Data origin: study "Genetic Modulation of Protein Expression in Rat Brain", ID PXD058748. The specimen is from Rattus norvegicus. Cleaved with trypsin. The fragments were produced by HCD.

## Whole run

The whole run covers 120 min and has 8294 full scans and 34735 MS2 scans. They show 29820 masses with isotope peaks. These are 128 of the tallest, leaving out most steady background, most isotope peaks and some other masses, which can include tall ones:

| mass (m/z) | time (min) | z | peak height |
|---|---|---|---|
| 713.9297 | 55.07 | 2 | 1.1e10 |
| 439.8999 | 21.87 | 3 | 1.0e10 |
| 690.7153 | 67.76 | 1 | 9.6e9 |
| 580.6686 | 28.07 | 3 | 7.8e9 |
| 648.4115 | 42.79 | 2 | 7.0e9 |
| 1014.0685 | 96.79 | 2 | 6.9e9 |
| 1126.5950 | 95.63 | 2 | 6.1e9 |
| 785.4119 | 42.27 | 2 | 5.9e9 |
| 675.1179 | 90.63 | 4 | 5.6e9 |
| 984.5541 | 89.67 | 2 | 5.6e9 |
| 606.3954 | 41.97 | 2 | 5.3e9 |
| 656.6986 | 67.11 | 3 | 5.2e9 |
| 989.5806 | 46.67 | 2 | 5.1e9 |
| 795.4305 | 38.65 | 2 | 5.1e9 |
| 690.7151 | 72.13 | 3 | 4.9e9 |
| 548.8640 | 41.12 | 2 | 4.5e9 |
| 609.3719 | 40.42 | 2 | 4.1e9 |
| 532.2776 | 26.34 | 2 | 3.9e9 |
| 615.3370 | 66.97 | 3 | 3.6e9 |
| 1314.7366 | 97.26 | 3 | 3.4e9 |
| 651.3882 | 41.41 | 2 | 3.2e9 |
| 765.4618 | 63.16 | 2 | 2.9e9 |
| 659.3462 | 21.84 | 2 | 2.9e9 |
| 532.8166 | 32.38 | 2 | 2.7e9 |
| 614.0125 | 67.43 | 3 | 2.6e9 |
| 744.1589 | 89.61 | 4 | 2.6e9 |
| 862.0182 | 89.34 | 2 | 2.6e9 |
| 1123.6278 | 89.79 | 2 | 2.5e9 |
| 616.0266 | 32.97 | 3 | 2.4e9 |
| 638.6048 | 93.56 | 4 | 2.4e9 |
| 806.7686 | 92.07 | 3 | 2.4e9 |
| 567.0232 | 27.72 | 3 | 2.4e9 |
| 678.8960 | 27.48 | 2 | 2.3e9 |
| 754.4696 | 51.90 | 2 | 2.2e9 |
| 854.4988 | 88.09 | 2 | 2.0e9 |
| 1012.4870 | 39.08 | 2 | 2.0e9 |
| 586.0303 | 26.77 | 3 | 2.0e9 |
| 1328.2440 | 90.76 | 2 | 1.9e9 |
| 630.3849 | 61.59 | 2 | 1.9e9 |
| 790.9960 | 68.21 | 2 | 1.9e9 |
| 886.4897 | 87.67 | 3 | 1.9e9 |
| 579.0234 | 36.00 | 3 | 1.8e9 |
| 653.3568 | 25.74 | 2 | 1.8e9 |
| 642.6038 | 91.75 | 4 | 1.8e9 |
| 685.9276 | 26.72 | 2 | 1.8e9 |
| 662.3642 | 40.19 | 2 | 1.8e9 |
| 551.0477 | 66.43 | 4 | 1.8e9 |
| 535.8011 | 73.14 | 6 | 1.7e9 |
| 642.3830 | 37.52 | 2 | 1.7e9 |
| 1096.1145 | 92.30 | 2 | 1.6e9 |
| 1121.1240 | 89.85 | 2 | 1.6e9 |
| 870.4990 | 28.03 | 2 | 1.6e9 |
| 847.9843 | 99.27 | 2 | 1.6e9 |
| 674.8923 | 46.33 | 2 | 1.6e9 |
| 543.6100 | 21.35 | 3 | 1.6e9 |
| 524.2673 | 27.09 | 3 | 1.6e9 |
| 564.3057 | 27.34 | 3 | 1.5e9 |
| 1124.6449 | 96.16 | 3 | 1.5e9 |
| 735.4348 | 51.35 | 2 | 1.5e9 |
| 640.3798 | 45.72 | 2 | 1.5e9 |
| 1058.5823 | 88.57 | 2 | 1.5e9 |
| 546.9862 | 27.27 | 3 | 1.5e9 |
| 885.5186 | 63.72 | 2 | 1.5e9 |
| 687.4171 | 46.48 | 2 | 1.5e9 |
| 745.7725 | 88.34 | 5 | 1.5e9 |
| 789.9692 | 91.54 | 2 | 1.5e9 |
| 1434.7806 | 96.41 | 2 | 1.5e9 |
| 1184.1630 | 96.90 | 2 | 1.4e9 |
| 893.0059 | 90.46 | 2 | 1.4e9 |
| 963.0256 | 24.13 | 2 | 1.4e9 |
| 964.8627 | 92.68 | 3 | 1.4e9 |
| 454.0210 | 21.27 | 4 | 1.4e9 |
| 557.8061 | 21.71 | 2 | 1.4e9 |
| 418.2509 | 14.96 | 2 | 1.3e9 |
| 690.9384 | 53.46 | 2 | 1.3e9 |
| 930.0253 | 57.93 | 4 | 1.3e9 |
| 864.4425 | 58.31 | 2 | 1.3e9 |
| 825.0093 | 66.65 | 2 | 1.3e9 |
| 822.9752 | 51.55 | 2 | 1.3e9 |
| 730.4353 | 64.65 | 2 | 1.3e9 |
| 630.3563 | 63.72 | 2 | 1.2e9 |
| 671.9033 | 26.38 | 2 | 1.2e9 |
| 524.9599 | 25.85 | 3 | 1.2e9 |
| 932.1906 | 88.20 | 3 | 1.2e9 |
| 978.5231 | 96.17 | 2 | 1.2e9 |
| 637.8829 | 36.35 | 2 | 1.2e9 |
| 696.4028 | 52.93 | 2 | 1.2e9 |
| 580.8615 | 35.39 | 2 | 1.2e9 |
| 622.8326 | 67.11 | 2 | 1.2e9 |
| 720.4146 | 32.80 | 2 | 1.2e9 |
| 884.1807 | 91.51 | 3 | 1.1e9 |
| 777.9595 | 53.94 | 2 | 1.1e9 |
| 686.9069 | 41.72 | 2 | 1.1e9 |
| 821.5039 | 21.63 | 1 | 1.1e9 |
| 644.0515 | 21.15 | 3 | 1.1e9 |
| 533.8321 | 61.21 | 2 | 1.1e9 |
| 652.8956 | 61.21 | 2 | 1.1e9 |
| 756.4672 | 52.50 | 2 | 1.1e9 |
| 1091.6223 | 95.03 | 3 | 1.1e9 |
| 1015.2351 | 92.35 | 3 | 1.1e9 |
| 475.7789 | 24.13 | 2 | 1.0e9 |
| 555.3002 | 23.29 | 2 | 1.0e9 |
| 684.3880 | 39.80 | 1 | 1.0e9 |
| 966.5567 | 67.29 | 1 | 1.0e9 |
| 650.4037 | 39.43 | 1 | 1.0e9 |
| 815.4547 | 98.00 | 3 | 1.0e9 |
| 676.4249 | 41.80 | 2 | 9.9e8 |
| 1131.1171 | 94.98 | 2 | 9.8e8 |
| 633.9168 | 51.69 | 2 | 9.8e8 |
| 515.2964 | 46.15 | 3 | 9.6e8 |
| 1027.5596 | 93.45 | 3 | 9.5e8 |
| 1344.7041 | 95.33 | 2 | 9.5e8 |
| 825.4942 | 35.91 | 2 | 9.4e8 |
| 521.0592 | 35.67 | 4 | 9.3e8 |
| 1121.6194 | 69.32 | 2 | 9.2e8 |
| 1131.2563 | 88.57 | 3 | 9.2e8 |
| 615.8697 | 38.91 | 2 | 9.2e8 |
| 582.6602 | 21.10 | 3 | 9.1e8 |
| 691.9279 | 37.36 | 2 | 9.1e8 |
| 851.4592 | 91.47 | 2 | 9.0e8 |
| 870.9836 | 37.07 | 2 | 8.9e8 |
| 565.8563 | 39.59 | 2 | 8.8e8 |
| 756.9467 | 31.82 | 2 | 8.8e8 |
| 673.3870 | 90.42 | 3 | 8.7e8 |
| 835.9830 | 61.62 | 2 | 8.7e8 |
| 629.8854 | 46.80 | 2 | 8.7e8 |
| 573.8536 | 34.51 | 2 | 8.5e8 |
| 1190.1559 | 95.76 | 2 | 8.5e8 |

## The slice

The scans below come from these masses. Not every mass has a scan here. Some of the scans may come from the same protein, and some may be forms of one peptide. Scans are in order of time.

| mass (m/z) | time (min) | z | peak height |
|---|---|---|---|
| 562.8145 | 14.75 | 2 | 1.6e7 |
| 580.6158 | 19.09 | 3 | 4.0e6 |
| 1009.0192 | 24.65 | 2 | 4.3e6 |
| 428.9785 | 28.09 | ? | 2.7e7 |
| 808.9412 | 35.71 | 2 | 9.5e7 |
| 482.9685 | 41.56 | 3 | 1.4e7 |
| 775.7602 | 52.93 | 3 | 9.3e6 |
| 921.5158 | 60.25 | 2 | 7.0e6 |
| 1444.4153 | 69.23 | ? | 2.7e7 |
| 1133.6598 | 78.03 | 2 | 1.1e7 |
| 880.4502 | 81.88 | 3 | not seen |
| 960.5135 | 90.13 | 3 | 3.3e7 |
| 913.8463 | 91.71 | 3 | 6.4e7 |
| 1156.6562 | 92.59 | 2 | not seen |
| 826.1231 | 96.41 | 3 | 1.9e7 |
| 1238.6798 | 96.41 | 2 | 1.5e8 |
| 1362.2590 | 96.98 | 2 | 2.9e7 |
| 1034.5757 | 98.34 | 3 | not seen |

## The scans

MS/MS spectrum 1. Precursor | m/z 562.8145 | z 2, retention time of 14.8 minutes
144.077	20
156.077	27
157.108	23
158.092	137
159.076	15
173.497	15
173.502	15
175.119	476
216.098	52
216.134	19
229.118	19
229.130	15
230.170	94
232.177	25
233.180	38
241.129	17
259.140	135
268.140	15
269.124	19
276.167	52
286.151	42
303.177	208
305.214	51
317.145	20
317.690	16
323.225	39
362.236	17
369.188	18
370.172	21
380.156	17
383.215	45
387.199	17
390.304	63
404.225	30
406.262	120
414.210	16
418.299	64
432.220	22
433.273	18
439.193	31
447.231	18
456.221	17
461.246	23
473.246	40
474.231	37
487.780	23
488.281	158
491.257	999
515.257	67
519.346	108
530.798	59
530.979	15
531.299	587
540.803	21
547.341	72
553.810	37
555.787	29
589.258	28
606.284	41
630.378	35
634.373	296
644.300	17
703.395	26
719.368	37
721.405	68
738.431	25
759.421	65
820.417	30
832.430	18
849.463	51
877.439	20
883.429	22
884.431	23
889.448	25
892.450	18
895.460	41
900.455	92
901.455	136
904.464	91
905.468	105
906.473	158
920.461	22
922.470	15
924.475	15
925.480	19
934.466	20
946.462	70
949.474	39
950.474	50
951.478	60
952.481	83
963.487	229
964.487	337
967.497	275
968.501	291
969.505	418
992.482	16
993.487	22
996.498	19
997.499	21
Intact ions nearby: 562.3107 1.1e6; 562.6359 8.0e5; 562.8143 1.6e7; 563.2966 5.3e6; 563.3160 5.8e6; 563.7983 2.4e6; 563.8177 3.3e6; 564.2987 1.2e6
Call: (+304.21)-TLDSQTR
Confidence: 99%
Assignments: 491.257: y4 | 175.119: y1 | 634.373: b3 | 158.092: y1-17 | 259.140: y2-17 | 406.262: b1 | 519.346: b2 | 721.405: b4 | 276.167: y2 | 849.463: b5 | 305.214: whole tag | 606.284: y5 | 473.246: y4-18 | 719.368: y6 | 474.231: y4-17 | 553.810: precursor-18(2+) | 404.225: y3 | 589.258: y5-17 | 703.395: b4-18 | 157.108: y1-18 | 317.145: SQT internal | 832.430: b5-17 | 387.199: y3-17

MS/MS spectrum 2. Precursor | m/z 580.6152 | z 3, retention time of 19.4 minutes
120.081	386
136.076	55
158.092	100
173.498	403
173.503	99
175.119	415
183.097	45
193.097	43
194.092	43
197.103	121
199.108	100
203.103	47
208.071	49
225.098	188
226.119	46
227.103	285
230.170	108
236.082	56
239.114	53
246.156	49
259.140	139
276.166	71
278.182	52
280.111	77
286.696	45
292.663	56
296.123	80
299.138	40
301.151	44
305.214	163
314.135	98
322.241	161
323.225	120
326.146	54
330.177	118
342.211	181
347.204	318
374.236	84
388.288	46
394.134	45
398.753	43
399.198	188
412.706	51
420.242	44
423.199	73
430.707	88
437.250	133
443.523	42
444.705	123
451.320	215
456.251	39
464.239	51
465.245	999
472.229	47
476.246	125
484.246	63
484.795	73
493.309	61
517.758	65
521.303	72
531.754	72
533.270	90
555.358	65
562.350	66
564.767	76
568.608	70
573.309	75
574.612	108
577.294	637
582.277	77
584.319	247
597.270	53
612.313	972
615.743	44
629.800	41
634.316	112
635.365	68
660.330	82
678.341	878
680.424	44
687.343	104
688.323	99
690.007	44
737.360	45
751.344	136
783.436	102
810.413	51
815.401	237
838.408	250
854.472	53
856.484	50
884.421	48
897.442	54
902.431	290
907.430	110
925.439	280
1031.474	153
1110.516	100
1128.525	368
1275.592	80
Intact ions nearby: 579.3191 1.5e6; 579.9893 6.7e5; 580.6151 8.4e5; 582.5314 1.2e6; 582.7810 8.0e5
Call: (+304.21)-C(+57.02)FPESHTTEATR
Confidence: 99%
Assignments: 465.245: b1 | 612.313: b2 | 678.341: y6 | 577.294: y5 | 175.119: y1 | 120.081: Imm-F | 1128.525: y10 | 347.204: y3 | 902.431: y8 | 227.103: PE internal | 925.439: b5 | 838.408: b4 | 584.319: a2 | 815.401: y7 | 399.198: y7-18(2+) | 225.098: SH internal | 305.214: whole tag | 1031.474: y9 | 259.140: y2-17 | 437.250: a1 | 476.246: y4 | 197.103: SH-28 internal | 330.177: y3-17 | 907.430: b5-18 | 574.612: precursor-18(3+) | 1110.516: y10-18 | 199.108: PE-28 internal | 158.092: y1-17 | 688.323: b9-18(2+) | 314.135: PES internal | 660.330: y6-18 | 296.123: PES-18 internal | 1275.592: y11 | 582.277: b7(2+) | 564.767: y10(2+) | 531.754: b6(2+) | 276.166: y2 | 326.146: SHT internal | 897.442: a5 | 239.114: HT internal | 810.413: a4 | 884.421: y8-18 | 203.103: TT internal

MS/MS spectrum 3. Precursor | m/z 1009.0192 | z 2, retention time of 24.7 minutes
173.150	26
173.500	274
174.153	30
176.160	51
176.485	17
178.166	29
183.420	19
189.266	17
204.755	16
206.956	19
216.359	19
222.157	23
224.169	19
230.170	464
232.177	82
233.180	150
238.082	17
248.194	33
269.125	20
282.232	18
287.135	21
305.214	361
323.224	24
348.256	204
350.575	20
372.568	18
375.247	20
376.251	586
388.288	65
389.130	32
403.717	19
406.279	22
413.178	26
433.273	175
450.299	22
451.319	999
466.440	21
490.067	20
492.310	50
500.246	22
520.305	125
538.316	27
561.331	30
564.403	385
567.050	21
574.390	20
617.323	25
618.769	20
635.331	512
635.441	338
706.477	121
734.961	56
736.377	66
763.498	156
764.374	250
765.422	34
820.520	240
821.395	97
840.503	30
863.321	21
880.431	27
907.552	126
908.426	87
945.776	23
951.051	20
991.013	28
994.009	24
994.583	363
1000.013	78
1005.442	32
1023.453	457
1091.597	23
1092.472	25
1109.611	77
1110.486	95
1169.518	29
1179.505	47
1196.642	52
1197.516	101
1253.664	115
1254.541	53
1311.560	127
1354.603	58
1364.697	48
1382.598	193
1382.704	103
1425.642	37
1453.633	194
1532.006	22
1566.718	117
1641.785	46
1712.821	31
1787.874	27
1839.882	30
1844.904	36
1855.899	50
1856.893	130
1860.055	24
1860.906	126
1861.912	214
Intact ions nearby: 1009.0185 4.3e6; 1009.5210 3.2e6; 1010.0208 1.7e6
Call: (+304.21)-AGSDEGSDSSGGAALK(+304.21)
Confidence: 99%
Assignments: 451.319: y1 | 376.251: b1 | 635.331: b4 | 1023.453: b8 | 564.403: y2 | 994.583: y8 | 305.214: whole tag | 635.441: y3 | 764.374: b5 | 820.520: y6 | 348.256: a1 | 1453.633: b14 | 1382.598: b13 | 433.273: b2 | 763.498: y5 | 1311.560: b12 | 907.552: y7 | 520.305: b3 | 706.477: y4 | 1566.718: b15 | 1253.664: y11 | 1382.704: y12 | 1197.516: b10 | 821.395: b6 | 1110.486: b9 | 908.426: b7 | 1000.013: precursor-18(2+) | 1109.611: y9 | 736.377: a5 | 1354.603: a13 | 1254.541: b11 | 1196.642: y10 | 492.310: a3 | 1364.697: y12-18 | 1179.505: b10-18 | 1641.785: y15 | 1425.642: a14 | 1005.442: b8-18 | 389.130: GSDE internal | 1169.518: a10 | 880.431: a7 | 1092.472: b9-18 | 617.323: b4-18 | 1091.597: y9-18

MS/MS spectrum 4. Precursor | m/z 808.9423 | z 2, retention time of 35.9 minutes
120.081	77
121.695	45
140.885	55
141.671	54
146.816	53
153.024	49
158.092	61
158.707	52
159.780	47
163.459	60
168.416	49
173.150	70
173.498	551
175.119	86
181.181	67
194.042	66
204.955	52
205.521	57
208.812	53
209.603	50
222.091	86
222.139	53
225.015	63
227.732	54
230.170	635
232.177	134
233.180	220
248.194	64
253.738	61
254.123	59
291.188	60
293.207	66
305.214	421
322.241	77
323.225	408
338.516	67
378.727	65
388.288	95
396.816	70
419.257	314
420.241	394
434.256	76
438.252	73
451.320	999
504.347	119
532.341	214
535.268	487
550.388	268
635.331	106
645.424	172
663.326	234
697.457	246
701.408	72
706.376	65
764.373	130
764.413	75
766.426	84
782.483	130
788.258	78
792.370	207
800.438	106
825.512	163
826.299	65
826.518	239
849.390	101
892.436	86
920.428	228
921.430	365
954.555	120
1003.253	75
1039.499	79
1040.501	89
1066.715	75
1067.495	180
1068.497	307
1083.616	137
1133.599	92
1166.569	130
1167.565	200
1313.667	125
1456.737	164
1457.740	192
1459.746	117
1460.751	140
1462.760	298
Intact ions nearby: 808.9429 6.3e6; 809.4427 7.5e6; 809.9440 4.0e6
Call: (+304.21)-DDQEGAFVK(+304.21)
Confidence: 99%
Assignments: 451.320: y1 | 535.268: b2 | 305.214: whole tag | 420.241: b1 | 550.388: y2 | 697.457: y3 | 663.326: b3 | 920.428: b6 | 792.370: b4 | 1067.495: b7 | 825.512: y5 | 764.373: a4 | 1166.569: b8 | 954.555: y6 | 635.331: a3 | 849.390: b5 | 1040.501: a7 13C | 892.436: a6 | 1039.499: a7 | 120.081: Imm-F

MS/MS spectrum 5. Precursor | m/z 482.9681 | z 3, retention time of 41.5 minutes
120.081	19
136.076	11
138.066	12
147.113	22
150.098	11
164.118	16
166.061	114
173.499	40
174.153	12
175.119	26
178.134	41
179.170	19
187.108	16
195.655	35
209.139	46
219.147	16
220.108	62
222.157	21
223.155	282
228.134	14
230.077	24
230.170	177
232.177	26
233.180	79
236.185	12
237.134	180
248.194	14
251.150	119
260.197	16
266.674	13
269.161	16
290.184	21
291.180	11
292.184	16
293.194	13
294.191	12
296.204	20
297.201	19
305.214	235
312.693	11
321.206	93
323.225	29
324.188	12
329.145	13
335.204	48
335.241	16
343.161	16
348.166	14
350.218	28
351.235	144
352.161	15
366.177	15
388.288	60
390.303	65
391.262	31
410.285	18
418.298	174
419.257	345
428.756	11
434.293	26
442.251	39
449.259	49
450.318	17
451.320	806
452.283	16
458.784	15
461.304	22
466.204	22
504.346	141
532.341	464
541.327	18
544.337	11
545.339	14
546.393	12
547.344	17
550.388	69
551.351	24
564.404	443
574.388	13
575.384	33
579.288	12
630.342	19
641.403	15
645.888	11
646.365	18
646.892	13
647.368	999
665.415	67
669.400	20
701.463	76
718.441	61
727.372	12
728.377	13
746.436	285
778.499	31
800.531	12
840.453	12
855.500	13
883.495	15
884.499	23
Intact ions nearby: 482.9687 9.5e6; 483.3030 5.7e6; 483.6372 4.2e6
Call: (+304.21)-DNIVHLK(+304.21)
Confidence: 80%
Assignments: 647.368: b3 | 451.320: y1 | 564.404: y2 | 746.436: b4 | 223.155: HL-28 internal | 305.214: whole tag | 237.134: VH internal | 351.235: y3(2+) | 251.150: HL internal | 701.463: y3 | 718.441: a4 | 209.139: VH-28 internal | 442.251: b5(2+) | 350.218: IVH internal | 434.293: y1-17 | 630.342: b3-17 | 883.495: b5 | 228.134: NI internal | 855.500: a5 | 546.393: y2-18 | 800.531: y4

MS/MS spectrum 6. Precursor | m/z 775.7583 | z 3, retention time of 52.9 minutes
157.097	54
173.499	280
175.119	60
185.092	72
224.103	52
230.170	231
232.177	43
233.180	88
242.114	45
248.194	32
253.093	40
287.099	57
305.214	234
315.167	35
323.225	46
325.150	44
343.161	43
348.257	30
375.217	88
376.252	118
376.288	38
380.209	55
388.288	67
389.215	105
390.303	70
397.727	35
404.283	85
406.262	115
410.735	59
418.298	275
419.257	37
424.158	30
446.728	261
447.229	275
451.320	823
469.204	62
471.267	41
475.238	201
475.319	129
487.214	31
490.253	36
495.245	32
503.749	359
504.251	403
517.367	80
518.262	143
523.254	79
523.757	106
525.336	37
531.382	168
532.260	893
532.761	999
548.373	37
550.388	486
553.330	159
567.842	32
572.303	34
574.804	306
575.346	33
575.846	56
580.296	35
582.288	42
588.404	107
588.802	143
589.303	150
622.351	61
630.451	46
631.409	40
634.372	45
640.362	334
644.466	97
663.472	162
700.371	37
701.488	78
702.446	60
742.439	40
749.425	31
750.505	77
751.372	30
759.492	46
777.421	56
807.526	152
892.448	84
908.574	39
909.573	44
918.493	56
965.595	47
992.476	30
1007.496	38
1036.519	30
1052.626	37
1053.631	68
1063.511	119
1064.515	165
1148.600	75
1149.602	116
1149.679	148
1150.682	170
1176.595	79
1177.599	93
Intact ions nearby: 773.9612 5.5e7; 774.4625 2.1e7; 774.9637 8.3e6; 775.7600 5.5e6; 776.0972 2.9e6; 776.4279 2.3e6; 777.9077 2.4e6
Call: (+304.21)-TFSHDGGGLPSGTGSLVK(+304.21)
Confidence: 99%
Assignments: 532.761: b8(2+) 13C | 532.260: b8(2+) | 451.320: y1 | 550.388: y2 | 504.251: b7(2+) 13C | 503.749: b7(2+) | 640.362: b3 | 447.229: b5(2+) 13C | 446.728: b5(2+) | 305.214: whole tag | 475.238: b6(2+) | 1150.682: y9 13C | 663.472: y3 | 553.330: b2 | 807.526: y5 | 589.303: b9(2+) 13C | 1149.679: y9 | 588.802: b9(2+) | 1063.511: b8 | 406.262: b1 | 389.215: b4(2+) | 1177.599: b9 13C | 892.448: b5 | 523.254: b8-18(2+) | 1176.595: b9 | 750.505: y4 | 1148.600: a9 | 185.092: PS internal | 622.351: b3-18 | 287.099: DGGG internal | 777.421: b4 | 380.209: b4-18(2+) | 157.097: PS-28 internal | 224.103: PSG-18 internal | 965.595: y7 | 242.114: PSG internal | 909.573: y6 13C | 343.161: PSGT internal | 253.093: HD internal | 908.574: y6 | 525.336: a2 | 1052.626: y8 | 575.346: y9(2+) | 487.214: PSGTGS internal | 749.425: a4

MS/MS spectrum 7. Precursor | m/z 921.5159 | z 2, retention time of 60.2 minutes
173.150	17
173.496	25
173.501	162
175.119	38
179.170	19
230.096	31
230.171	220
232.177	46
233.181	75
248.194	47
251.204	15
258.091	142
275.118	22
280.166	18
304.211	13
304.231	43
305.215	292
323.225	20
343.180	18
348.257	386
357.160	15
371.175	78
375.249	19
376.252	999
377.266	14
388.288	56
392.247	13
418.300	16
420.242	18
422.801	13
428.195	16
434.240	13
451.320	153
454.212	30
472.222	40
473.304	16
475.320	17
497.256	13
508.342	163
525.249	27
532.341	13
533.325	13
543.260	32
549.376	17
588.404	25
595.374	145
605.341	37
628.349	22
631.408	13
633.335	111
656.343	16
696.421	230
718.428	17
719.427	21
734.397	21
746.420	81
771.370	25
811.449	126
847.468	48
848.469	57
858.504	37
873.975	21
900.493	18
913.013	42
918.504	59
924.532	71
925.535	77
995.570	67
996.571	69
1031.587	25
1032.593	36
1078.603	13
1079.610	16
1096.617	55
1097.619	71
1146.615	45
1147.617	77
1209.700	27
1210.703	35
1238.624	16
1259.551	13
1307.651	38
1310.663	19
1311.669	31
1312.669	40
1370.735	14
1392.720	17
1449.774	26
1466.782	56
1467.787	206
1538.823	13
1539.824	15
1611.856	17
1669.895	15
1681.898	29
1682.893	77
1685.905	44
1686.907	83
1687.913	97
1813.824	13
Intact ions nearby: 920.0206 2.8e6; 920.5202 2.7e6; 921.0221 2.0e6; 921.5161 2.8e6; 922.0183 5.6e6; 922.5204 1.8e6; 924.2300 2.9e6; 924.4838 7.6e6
Call: (+304.21)-APC(+57.02)LTALDTSGK(+304.21)
Confidence: 99%
Assignments: 376.252: b1 | 348.257: a1 | 305.215: whole tag | 696.421: y4 | 508.342: y2 | 451.320: y1 | 595.374: y3 | 258.091: PC(+57.02) internal | 811.449: y5 | 633.335: b3 | 746.420: b4 | 371.175: PC(+57.02)L internal | 925.535: y6 13C | 924.532: y6 | 1097.619: y8 13C | 996.571: y7 13C | 995.570: y7 | 918.504: b6 | 1466.782: y11 | 1096.617: y8 | 847.468: b5 | 1146.615: b8 | 913.013: precursor-17(2+) | 472.222: PC(+57.02)LT internal | 605.341: a3 | 1210.703: y9 13C | 543.260: PC(+57.02)LTA internal | 230.096: PC(+57.02)-28 internal | 1209.700: y9 | 1031.587: b7 | 900.493: b6-18 | 718.428: a4 | 656.343: PC(+57.02)LTAL internal | 473.304: b2 | 1079.610: y8-18 13C | 1078.603: y8-18

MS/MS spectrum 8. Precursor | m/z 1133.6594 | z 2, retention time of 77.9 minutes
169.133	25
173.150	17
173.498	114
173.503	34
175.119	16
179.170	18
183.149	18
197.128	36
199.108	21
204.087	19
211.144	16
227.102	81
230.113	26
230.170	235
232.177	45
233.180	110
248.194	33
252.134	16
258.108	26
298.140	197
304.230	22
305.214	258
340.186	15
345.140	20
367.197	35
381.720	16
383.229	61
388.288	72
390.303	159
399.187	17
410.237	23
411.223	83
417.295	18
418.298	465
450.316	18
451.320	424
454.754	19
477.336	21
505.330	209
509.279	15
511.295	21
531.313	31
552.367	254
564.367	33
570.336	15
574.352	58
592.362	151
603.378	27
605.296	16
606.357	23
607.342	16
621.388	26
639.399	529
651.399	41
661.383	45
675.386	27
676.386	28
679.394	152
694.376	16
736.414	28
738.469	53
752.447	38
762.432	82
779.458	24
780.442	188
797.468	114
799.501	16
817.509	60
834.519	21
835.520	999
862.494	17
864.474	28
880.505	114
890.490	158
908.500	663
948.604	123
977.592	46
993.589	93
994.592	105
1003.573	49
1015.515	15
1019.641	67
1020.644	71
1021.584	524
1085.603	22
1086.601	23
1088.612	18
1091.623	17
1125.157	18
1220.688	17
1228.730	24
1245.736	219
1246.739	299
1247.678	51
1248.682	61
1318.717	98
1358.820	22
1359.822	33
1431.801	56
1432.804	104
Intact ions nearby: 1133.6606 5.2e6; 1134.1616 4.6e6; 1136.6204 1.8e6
Call: (+304.21)-LSSSTQLPEALPVSTK(+304.21)
Confidence: 99%
Assignments: 835.520: y5 | 908.500: b6 | 639.399: y3 | 1021.584: b7 | 418.298: b1 | 451.320: y1 | 1246.739: y9 13C | 305.214: whole tag | 552.367: y2 | 1245.736: y9 | 505.330: b2 | 298.140: PEA internal | 780.442: b5 | 390.303: a1 | 890.490: b6-18 | 679.394: b4 | 592.362: b3 | 948.604: y6 | 880.505: a6 | 994.592: a7 13C | 1318.717: b10 | 993.589: a7 | 411.223: LPEA internal | 762.432: b5-18 | 227.102: PE internal | 1020.644: y7 13C | 1019.641: y7 | 1248.682: b9 13C | 817.509: y5-18 | 574.352: b3-18 | 1431.801: b11 | 738.469: y4 | 1247.678: b9 | 1003.573: b7-18 | 661.383: b4-18 | 651.399: a4 | 752.447: a5 | 197.128: PV internal | 1359.822: y10 13C | 564.367: a3 | 621.388: y3-18 | 230.113: TQ internal | 169.133: PV-28 internal | 1358.820: y10 | 477.336: a2 | 199.108: PE-28 internal | 1125.157: precursor-17(2+) | 183.149: LP-28 internal | 607.342: PEALPV internal | 211.144: LP internal | 340.186: LPE internal

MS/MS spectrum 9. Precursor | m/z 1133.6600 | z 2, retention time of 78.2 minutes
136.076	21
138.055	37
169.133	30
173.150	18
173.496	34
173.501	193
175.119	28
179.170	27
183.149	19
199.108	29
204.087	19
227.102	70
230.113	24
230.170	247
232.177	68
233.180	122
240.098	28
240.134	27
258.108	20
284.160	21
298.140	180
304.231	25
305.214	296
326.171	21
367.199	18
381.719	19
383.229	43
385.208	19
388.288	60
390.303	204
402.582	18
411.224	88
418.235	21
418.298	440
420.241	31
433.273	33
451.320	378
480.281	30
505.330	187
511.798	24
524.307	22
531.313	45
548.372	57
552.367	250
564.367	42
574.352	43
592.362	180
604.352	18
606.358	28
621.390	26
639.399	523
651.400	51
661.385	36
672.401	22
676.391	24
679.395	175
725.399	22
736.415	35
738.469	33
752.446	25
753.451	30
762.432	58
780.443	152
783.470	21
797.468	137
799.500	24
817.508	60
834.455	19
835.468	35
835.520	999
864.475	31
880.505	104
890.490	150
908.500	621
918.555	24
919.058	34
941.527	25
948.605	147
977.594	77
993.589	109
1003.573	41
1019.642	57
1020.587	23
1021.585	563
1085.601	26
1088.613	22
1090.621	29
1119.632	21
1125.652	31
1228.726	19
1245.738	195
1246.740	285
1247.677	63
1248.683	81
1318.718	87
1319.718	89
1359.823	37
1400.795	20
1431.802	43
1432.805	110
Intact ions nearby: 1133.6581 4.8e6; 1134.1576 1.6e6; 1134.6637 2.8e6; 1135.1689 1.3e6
Same precursor as scan 8 and at about the same time. Shared peaks include scan 8's y1, y2, y3, y4, y5, y6, y7 and y9.
Call: (+304.21)-LSSSTQLPEALPVSTK(+304.21)
Confidence: 99%
Assignments: 835.520: y5 | 908.500: b6 | 1021.585: b7 | 639.399: y3 | 418.298: b1 | 451.320: y1 | 305.214: whole tag | 1246.740: y9 13C | 552.367: y2 | 390.303: a1 | 1245.738: y9 | 505.330: b2 | 298.140: PEA internal | 592.362: b3 | 679.395: b4 | 780.443: b5 | 890.490: b6-18 | 948.605: y6 | 993.589: a7 | 880.505: a6 | 1319.718: b10 13C | 411.224: LPEA internal | 1318.718: b10 | 1248.683: b9 13C | 227.102: PE internal | 1247.677: b9 | 817.508: y5-18 | 762.432: b5-18 | 1019.642: y7 | 651.400: a4 | 574.352: b3-18 | 1431.802: b11 | 564.367: a3 | 1003.573: b7-18 | 661.385: b4-18 | 738.469: y4 | 199.108: PE-28 internal | 621.390: y3-18 | 752.446: a5 | 230.113: TQ internal | 284.160: PVS internal | 385.208: PVST internal

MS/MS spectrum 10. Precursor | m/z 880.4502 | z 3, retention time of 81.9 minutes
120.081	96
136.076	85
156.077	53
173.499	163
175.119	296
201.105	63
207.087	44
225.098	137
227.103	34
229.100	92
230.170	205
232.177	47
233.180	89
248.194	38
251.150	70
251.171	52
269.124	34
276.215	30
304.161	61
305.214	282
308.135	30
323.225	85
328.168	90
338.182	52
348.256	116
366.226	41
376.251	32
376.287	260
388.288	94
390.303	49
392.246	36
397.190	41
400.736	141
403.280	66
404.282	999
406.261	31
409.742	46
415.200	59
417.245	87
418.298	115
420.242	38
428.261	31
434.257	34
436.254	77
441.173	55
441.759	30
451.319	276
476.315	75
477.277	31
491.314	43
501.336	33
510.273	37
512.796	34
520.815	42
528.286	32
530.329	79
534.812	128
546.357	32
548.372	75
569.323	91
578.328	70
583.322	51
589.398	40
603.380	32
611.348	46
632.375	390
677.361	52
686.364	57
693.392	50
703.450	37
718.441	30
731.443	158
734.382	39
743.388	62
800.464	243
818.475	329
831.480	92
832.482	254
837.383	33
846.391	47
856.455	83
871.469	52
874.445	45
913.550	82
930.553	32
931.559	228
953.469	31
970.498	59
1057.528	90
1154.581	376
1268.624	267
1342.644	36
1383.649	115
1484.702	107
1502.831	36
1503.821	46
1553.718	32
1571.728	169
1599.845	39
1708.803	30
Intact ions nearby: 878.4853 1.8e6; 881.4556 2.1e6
Call: (+304.21)-VPMVSLHSTDNPSNYYILER
Confidence: 99%
Assignments: 404.282: b1 | 632.375: b3 | 1154.581: y9 | 818.475: b5 | 175.119: y1 | 305.214: whole tag | 1268.624: y10 | 376.287: a1 | 800.464: b5-18 | 931.559: b6 | 1571.728: y13 | 731.443: b4 | 225.098: HS internal | 534.812: b7(2+) | 1383.649: y11 | 1484.702: y12 | 229.100: PM internal | 569.323: b8-18(2+) | 328.168: PMV internal | 1057.528: y8 | 417.245: y3 | 136.076: Imm-Y | 856.455: y6 | 913.550: b6-18 | 530.329: y4 | 251.150: LH internal | 578.328: b8(2+) | 201.105: PM-28 internal | 743.388: b11(2+) | 304.161: y2 | 415.200: PMVS internal | 970.498: y7 | 686.364: b10(2+) | 441.173: NYY internal | 677.361: b10-18(2+) | 338.182: SLH internal | 693.392: y5 | 846.391: y14-17(2+) | 874.445: precursor-18(3+) | 207.087: HS-18 internal | 734.382: b11-18(2+) | 703.450: a4 | 501.336: b2 | 1553.718: y13-18 | 528.286: PMVSL internal | 953.469: y7-17 | 1708.803: y14

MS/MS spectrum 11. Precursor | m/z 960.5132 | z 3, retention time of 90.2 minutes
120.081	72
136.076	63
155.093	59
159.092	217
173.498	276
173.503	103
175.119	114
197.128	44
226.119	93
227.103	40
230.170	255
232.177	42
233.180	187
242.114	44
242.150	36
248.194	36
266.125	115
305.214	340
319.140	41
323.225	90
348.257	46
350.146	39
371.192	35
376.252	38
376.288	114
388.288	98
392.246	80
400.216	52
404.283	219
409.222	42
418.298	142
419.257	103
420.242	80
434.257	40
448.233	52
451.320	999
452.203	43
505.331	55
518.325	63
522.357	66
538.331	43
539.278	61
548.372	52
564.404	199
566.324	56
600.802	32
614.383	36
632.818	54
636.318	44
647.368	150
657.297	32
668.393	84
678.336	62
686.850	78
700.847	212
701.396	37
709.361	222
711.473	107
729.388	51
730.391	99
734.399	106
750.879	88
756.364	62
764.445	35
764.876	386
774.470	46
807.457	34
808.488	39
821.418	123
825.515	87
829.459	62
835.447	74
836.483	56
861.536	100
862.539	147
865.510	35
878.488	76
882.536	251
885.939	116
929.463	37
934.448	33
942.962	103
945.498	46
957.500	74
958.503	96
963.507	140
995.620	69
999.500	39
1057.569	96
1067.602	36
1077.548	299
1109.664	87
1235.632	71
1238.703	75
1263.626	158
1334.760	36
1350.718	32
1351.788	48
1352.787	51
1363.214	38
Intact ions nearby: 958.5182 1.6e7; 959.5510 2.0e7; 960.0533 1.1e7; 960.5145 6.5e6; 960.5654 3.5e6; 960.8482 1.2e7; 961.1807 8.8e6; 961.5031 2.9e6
Call: (+304.21)-VNESTQNWHQLENIGNFIK(+304.21)
Confidence: 99%
Assignments: 451.320: y1 | 764.876: b10(2+) | 305.214: whole tag | 1077.548: b7 | 882.536: y5 | 404.283: b1 | 159.092: Imm-W | 700.847: b9(2+) | 564.404: y2 | 1263.626: b8 | 647.368: b3 | 963.507: b6 | 821.418: b11(2+) | 885.939: b12(2+) | 266.125: HQ internal | 376.288: a1 | 711.473: y3 | 734.399: b4 | 942.962: b13(2+) | 825.515: y4 | 1109.664: y7 | 1238.703: y8 | 835.447: b5 | 120.081: Imm-F | 1235.632: a8 | 995.620: y6 | 518.325: b2 | 756.364: b10-17(2+) | 1352.787: y9 13C | 1351.788: y9 | 945.498: b6-18 | 452.203: WHQ internal | 319.140: GNF internal | 999.500: b14(2+) | 808.488: y4-17 | 1334.760: y9-17 | 242.150: QL internal | 865.510: y5-17 | 371.192: QLE internal | 807.457: a5 | 934.448: b13-17(2+)

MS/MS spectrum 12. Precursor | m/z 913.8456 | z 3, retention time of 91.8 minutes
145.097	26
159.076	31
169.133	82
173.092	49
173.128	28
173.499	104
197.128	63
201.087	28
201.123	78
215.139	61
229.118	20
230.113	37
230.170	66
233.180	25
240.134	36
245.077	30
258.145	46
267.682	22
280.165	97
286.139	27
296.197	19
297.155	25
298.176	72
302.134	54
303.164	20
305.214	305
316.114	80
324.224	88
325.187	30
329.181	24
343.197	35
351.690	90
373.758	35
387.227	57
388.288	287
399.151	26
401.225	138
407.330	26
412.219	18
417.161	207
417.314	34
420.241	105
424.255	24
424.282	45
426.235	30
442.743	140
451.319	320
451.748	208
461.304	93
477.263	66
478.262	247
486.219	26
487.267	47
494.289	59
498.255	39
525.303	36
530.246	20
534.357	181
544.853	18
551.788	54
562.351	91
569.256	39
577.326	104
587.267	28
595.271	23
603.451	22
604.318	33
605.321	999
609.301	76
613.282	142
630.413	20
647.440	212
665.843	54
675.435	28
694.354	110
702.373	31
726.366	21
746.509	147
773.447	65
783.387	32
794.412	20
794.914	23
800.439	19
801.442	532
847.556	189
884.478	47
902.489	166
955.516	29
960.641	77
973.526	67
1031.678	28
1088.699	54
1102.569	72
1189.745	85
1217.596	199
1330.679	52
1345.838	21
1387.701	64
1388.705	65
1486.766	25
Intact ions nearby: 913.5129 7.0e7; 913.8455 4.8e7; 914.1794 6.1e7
Call: (+304.21)-DGQPVTAEDLGVTGALTVLM(+15.99)K(+304.21)
Confidence: 90%
Assignments: 605.321: b3 | 801.442: b5 | 451.319: y1 | 305.214: whole tag | 647.440: y3-64 | 417.161: TAED internal | 1217.596: b9 | 847.556: y5-64 | 534.357: y2-64 | 902.489: b6 | 746.509: y4-64 | 613.282: PVTAED internal | 420.241: b1 | 577.326: a3 | 280.165: PVT-18 internal | 1189.745: y9-64 | 316.114: AED internal | 960.641: y6-64 | 1102.569: b8 | 298.176: PVT internal | 973.526: b7 | 477.263: b2 | 1388.705: b11 13C | 773.447: a5 | 1387.701: b11 | 1088.699: y8-64 | 302.134: TAE internal | 1330.679: b10 | 884.478: b6-18 | 258.145: GVT internal | 498.255: PVTAE internal | 230.113: TGA internal | 240.134: GVT-18 internal | 343.197: TGAL internal | 702.373: b4 | 426.235: QPVT internal | 325.187: QPV internal | 955.516: b7-18 | 1031.678: y7-64 | 286.139: DLG internal | 1486.766: b12 | 329.181: VTGA internal | 1345.838: y11-64

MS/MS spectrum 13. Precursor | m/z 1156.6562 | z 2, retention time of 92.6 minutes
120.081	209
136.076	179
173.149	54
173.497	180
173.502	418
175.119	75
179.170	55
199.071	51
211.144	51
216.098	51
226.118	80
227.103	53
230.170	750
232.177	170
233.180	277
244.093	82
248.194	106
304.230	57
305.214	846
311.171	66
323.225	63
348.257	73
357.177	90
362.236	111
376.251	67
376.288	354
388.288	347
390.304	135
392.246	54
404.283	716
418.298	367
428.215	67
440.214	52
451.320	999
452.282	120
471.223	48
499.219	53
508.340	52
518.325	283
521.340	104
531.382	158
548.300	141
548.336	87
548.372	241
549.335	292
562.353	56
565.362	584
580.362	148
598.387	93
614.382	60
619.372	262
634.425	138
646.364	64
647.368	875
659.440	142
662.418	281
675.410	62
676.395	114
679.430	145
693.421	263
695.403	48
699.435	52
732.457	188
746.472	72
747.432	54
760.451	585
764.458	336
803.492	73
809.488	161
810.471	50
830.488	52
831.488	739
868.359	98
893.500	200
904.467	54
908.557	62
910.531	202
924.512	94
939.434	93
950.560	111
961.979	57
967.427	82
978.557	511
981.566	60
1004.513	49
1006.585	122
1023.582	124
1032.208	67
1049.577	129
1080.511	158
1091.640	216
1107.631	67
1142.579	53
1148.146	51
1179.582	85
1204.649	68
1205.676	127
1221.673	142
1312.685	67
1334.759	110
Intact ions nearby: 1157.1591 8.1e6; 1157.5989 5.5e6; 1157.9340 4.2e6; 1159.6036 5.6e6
Call: (+304.21)-VNEIAFINTLEAQNK(+304.21)
Confidence: 99%
Assignments: 451.320: y1 | 647.368: b3 | 305.214: whole tag | 831.488: b5 | 404.283: b1 | 760.451: b4 | 565.362: y2 | 978.557: b6 | 376.288: a1 | 764.458: y4 | 518.325: b2 | 693.421: y3 | 619.372: a3 | 1091.640: b7 | 120.081: Imm-F | 893.500: y5 | 732.457: a4 | 1221.673: y8 | 1205.676: b8 | 1006.585: y6 | 676.395: y3-17 | 950.560: a6 | 1334.759: y9 | 357.177: NEI internal | 548.336: y2-17 | 244.093: NE internal | 803.492: a5 | 1204.649: y8-17 | 1107.631: y7 | 428.215: NEIA internal | 675.410: y3-18 | 747.432: y4-17 | 1148.146: precursor-17(2+) | 216.098: NT internal

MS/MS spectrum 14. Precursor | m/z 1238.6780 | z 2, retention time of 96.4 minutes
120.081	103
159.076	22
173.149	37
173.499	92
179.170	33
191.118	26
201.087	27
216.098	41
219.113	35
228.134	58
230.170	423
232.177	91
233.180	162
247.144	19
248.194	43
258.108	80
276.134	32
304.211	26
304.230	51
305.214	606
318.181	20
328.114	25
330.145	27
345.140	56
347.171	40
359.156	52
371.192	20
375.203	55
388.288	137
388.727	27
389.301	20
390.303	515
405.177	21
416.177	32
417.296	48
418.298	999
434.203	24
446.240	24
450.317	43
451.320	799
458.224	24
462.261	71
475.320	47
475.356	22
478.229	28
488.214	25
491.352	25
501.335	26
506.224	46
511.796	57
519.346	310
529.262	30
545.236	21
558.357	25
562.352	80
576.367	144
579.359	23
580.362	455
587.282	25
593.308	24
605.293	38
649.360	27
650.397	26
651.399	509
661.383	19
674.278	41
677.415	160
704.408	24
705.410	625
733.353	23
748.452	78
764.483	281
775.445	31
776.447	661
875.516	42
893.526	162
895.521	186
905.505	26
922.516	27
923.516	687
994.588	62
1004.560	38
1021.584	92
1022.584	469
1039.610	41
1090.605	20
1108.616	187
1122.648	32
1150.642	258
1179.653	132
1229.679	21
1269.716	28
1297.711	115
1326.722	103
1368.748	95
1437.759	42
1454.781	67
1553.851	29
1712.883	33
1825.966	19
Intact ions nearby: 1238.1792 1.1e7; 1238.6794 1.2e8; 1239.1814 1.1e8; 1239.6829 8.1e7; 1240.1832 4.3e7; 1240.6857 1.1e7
Call: (+304.21)-ITGEAFVQFASQELAEK(+304.21)
Confidence: 99%
Assignments: 418.298: b1 | 451.320: y1 | 923.516: b6 | 776.447: b5 | 705.410: b4 | 305.214: whole tag | 390.303: a1 | 651.399: y3 | 1022.584: b7 | 580.362: y2 | 519.346: b2 | 764.483: y4 | 1150.642: b8 | 1108.616: y7 | 895.521: a6 | 893.526: y5 | 677.415: a4 | 576.367: b3 | 1179.653: y8 | 1297.711: b9 | 120.081: Imm-F | 1326.722: y9 | 1368.748: b10 | 1021.584: y6 | 562.352: y2-18 | 258.108: QE internal | 748.452: a5 | 1454.781: y10 | 994.588: a7 | 228.134: VQ internal | 345.140: SQE internal | 375.203: FVQ internal | 359.156: TGEA internal | 875.516: y5-18 | 1437.759: b11-18 | 216.098: SQ internal | 347.171: QFA internal | 219.113: AF internal | 1712.883: b13 | 416.177: ASQE internal | 276.134: QF internal | 1122.648: a8 | 1553.851: y11 | 1269.716: a9 | 201.087: EA internal | 191.118: AF-28 internal | 905.505: b6-18 | 501.335: b2-18 | 491.352: a2 | 558.357: b3-18 | 446.240: AFVQ internal | 434.203: QFAS internal | 458.224: SQEL internal | 159.076: TG internal | 1229.679: precursor-18(2+) | 405.177: GEAF internal | 318.181: AFV internal | 1090.605: y7-18 | 371.192: QEL internal | 247.144: FV internal | 1825.966: b14

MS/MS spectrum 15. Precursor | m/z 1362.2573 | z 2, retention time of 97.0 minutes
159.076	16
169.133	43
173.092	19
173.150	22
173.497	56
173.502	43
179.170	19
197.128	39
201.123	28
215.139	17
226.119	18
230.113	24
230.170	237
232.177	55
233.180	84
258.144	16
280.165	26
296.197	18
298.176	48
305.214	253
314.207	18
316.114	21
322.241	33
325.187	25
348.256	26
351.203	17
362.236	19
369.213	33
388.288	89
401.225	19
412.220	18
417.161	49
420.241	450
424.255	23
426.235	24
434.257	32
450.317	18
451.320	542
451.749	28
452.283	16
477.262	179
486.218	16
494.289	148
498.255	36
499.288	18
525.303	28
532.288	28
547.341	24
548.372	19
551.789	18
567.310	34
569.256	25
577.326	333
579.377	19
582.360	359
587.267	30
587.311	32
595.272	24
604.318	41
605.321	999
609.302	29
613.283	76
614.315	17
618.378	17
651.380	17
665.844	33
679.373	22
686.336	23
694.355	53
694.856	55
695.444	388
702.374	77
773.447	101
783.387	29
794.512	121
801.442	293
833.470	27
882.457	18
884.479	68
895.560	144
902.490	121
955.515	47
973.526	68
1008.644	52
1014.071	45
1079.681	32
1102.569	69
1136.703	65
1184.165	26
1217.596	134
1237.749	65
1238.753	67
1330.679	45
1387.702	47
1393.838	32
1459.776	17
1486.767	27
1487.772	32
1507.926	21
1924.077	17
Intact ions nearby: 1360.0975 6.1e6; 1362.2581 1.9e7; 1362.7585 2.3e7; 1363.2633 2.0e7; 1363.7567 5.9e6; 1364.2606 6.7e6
Compared with scan 12, this peptide measures about 16.01 Da lighter. The peaks in common include that scan's b6, b7, b8, b9, b10, b11, b12 and y1.
Call: (+304.21)-DGQPVTAEDLGVTGALTVLMK(+304.21)
Confidence: 99%
Assignments: 605.321: b3 | 451.320: y1 | 420.241: b1 | 695.444: y3 | 582.360: y2 | 577.326: a3 | 801.442: b5 | 305.214: whole tag | 477.262: b2 | 895.560: y5 | 1217.596: b9 | 902.490: b6 | 794.512: y4 | 773.447: a5 | 702.374: b4 | 613.283: PVTAED internal | 1102.569: b8 | 884.479: b6-18 | 973.526: b7 | 1238.753: y9 13C | 1136.703: y8 | 1237.749: y9 | 1008.644: y6 | 417.161: TAED internal | 298.176: PVT internal | 955.515: b7-18 | 1387.702: b11 | 1330.679: b10 | 169.133: PV-28 internal | 197.128: PV internal | 498.255: PVTAE internal | 369.213: PVTA internal | 1079.681: y7 | 1393.838: y11 | 1487.772: b12 13C | 587.311: b3-18 | 201.123: VT internal | 1486.767: b12 | 280.165: PVT-18 internal | 325.187: QPV internal | 230.113: TGA internal | 426.235: QPVT internal | 316.114: AED internal | 173.092: TA internal | 296.197: LTV-18 internal | 226.119: QP internal | 314.207: LTV internal | 215.139: LT internal | 258.144: GVT internal | 159.076: TG internal

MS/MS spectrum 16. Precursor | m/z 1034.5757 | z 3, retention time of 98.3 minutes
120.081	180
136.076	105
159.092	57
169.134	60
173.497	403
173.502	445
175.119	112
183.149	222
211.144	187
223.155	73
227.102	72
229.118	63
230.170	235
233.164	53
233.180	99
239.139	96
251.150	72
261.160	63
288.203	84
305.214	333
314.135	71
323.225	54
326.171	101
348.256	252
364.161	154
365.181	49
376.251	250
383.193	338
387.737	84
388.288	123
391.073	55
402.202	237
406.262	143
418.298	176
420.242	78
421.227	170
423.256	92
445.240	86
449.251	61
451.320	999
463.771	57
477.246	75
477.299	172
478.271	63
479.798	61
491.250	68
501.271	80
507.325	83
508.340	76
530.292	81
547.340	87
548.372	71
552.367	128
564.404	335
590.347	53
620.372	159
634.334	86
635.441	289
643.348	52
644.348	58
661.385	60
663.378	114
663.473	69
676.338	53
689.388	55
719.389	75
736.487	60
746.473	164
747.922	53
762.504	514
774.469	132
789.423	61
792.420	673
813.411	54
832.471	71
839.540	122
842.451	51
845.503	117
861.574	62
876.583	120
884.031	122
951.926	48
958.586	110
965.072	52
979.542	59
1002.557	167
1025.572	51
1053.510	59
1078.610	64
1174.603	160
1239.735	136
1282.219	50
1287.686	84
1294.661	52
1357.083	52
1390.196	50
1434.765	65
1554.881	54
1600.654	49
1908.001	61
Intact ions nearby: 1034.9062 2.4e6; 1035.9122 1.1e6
Call: (+304.21)-ATWEPIGDLFIDSLPEHIQAIK(+304.21)
Confidence: 99%
Assignments: 451.320: y1 | 792.420: b4 | 383.193: PIGD internal | 564.404: y2 | 305.214: whole tag | 635.441: y3 | 348.256: a1 | 376.251: b1 | 120.081: Imm-F | 477.299: b2 | 1002.557: b6 | 746.473: y4-17 | 1174.603: b8 | 620.372: y8(2+) | 364.161: PEH internal | 1239.735: y8 | 876.583: y5 | 663.378: b3 | 1287.686: b9 | 507.325: y6(2+) | 477.246: LPEH internal | 1434.765: b10 | 159.092: Imm-W | 1554.881: y11 | 676.338: PEHIQA internal | 643.348: PIGDLF internal

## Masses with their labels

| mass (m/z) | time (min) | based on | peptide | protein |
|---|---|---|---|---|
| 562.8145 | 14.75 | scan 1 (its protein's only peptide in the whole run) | (+304.21)-TLDSQTR | Bag6 (rests on one peptide) |
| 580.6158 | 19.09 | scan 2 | (+304.21)-C(+57.02)FPESHTTEATR | Blmh |
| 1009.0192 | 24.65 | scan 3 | (+304.21)-AGSDEGSDSSGGAALK(+304.21) | Pde4d |
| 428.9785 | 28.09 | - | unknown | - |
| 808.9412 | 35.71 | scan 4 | (+304.21)-DDQEGAFVK(+304.21) | Blmh |
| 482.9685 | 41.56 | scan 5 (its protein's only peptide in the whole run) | (+304.21)-DNIVHLK(+304.21) (uncertain) | Ugt2b34, if the peptide is right (rests on one peptide) |
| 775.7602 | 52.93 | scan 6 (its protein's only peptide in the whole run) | (+304.21)-TFSHDGGGLPSGTGSLVK(+304.21) | Rictor (rests on one peptide) |
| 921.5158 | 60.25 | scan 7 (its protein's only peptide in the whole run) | (+304.21)-APC(+57.02)LTALDTSGK(+304.21) | Dip2a (rests on one peptide) |
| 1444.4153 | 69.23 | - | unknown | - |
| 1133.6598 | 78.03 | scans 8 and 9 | (+304.21)-LSSSTQLPEALPVSTK(+304.21) | Pnpla8 |
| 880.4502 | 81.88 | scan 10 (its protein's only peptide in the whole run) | (+304.21)-VPMVSLHSTDNPSNYYILER | Dpp10 (rests on one peptide) |
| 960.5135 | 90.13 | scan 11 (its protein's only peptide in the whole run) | (+304.21)-VNESTQNWHQLENIGNFIK(+304.21) | Cnn1 (rests on one peptide) |
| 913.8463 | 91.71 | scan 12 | (+304.21)-DGQPVTAEDLGVTGALTVLM(+15.99)K(+304.21) | Mthfd1l |
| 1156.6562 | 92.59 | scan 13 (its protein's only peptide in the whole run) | (+304.21)-VNEIAFINTLEAQNK(+304.21) | Scaper (rests on one peptide) |
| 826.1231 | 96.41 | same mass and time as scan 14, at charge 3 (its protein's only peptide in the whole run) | (+304.21)-ITGEAFVQFASQELAEK(+304.21) | Hnrnpf (rests on one peptide) |
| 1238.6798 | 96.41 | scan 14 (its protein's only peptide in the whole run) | (+304.21)-ITGEAFVQFASQELAEK(+304.21) | Hnrnpf (rests on one peptide) |
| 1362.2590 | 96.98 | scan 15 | (+304.21)-DGQPVTAEDLGVTGALTVLMK(+304.21) | Mthfd1l |
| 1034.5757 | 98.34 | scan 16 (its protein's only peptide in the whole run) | (+304.21)-ATWEPIGDLFIDSLPEHIQAIK(+304.21) | Drp2 (rests on one peptide) |

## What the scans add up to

- Scans 2 and 4: 2 peptides of Bleomycin hydrolase (Blmh, P70645). These scans cover residues 164-175 and 383-391 of its 454 residues.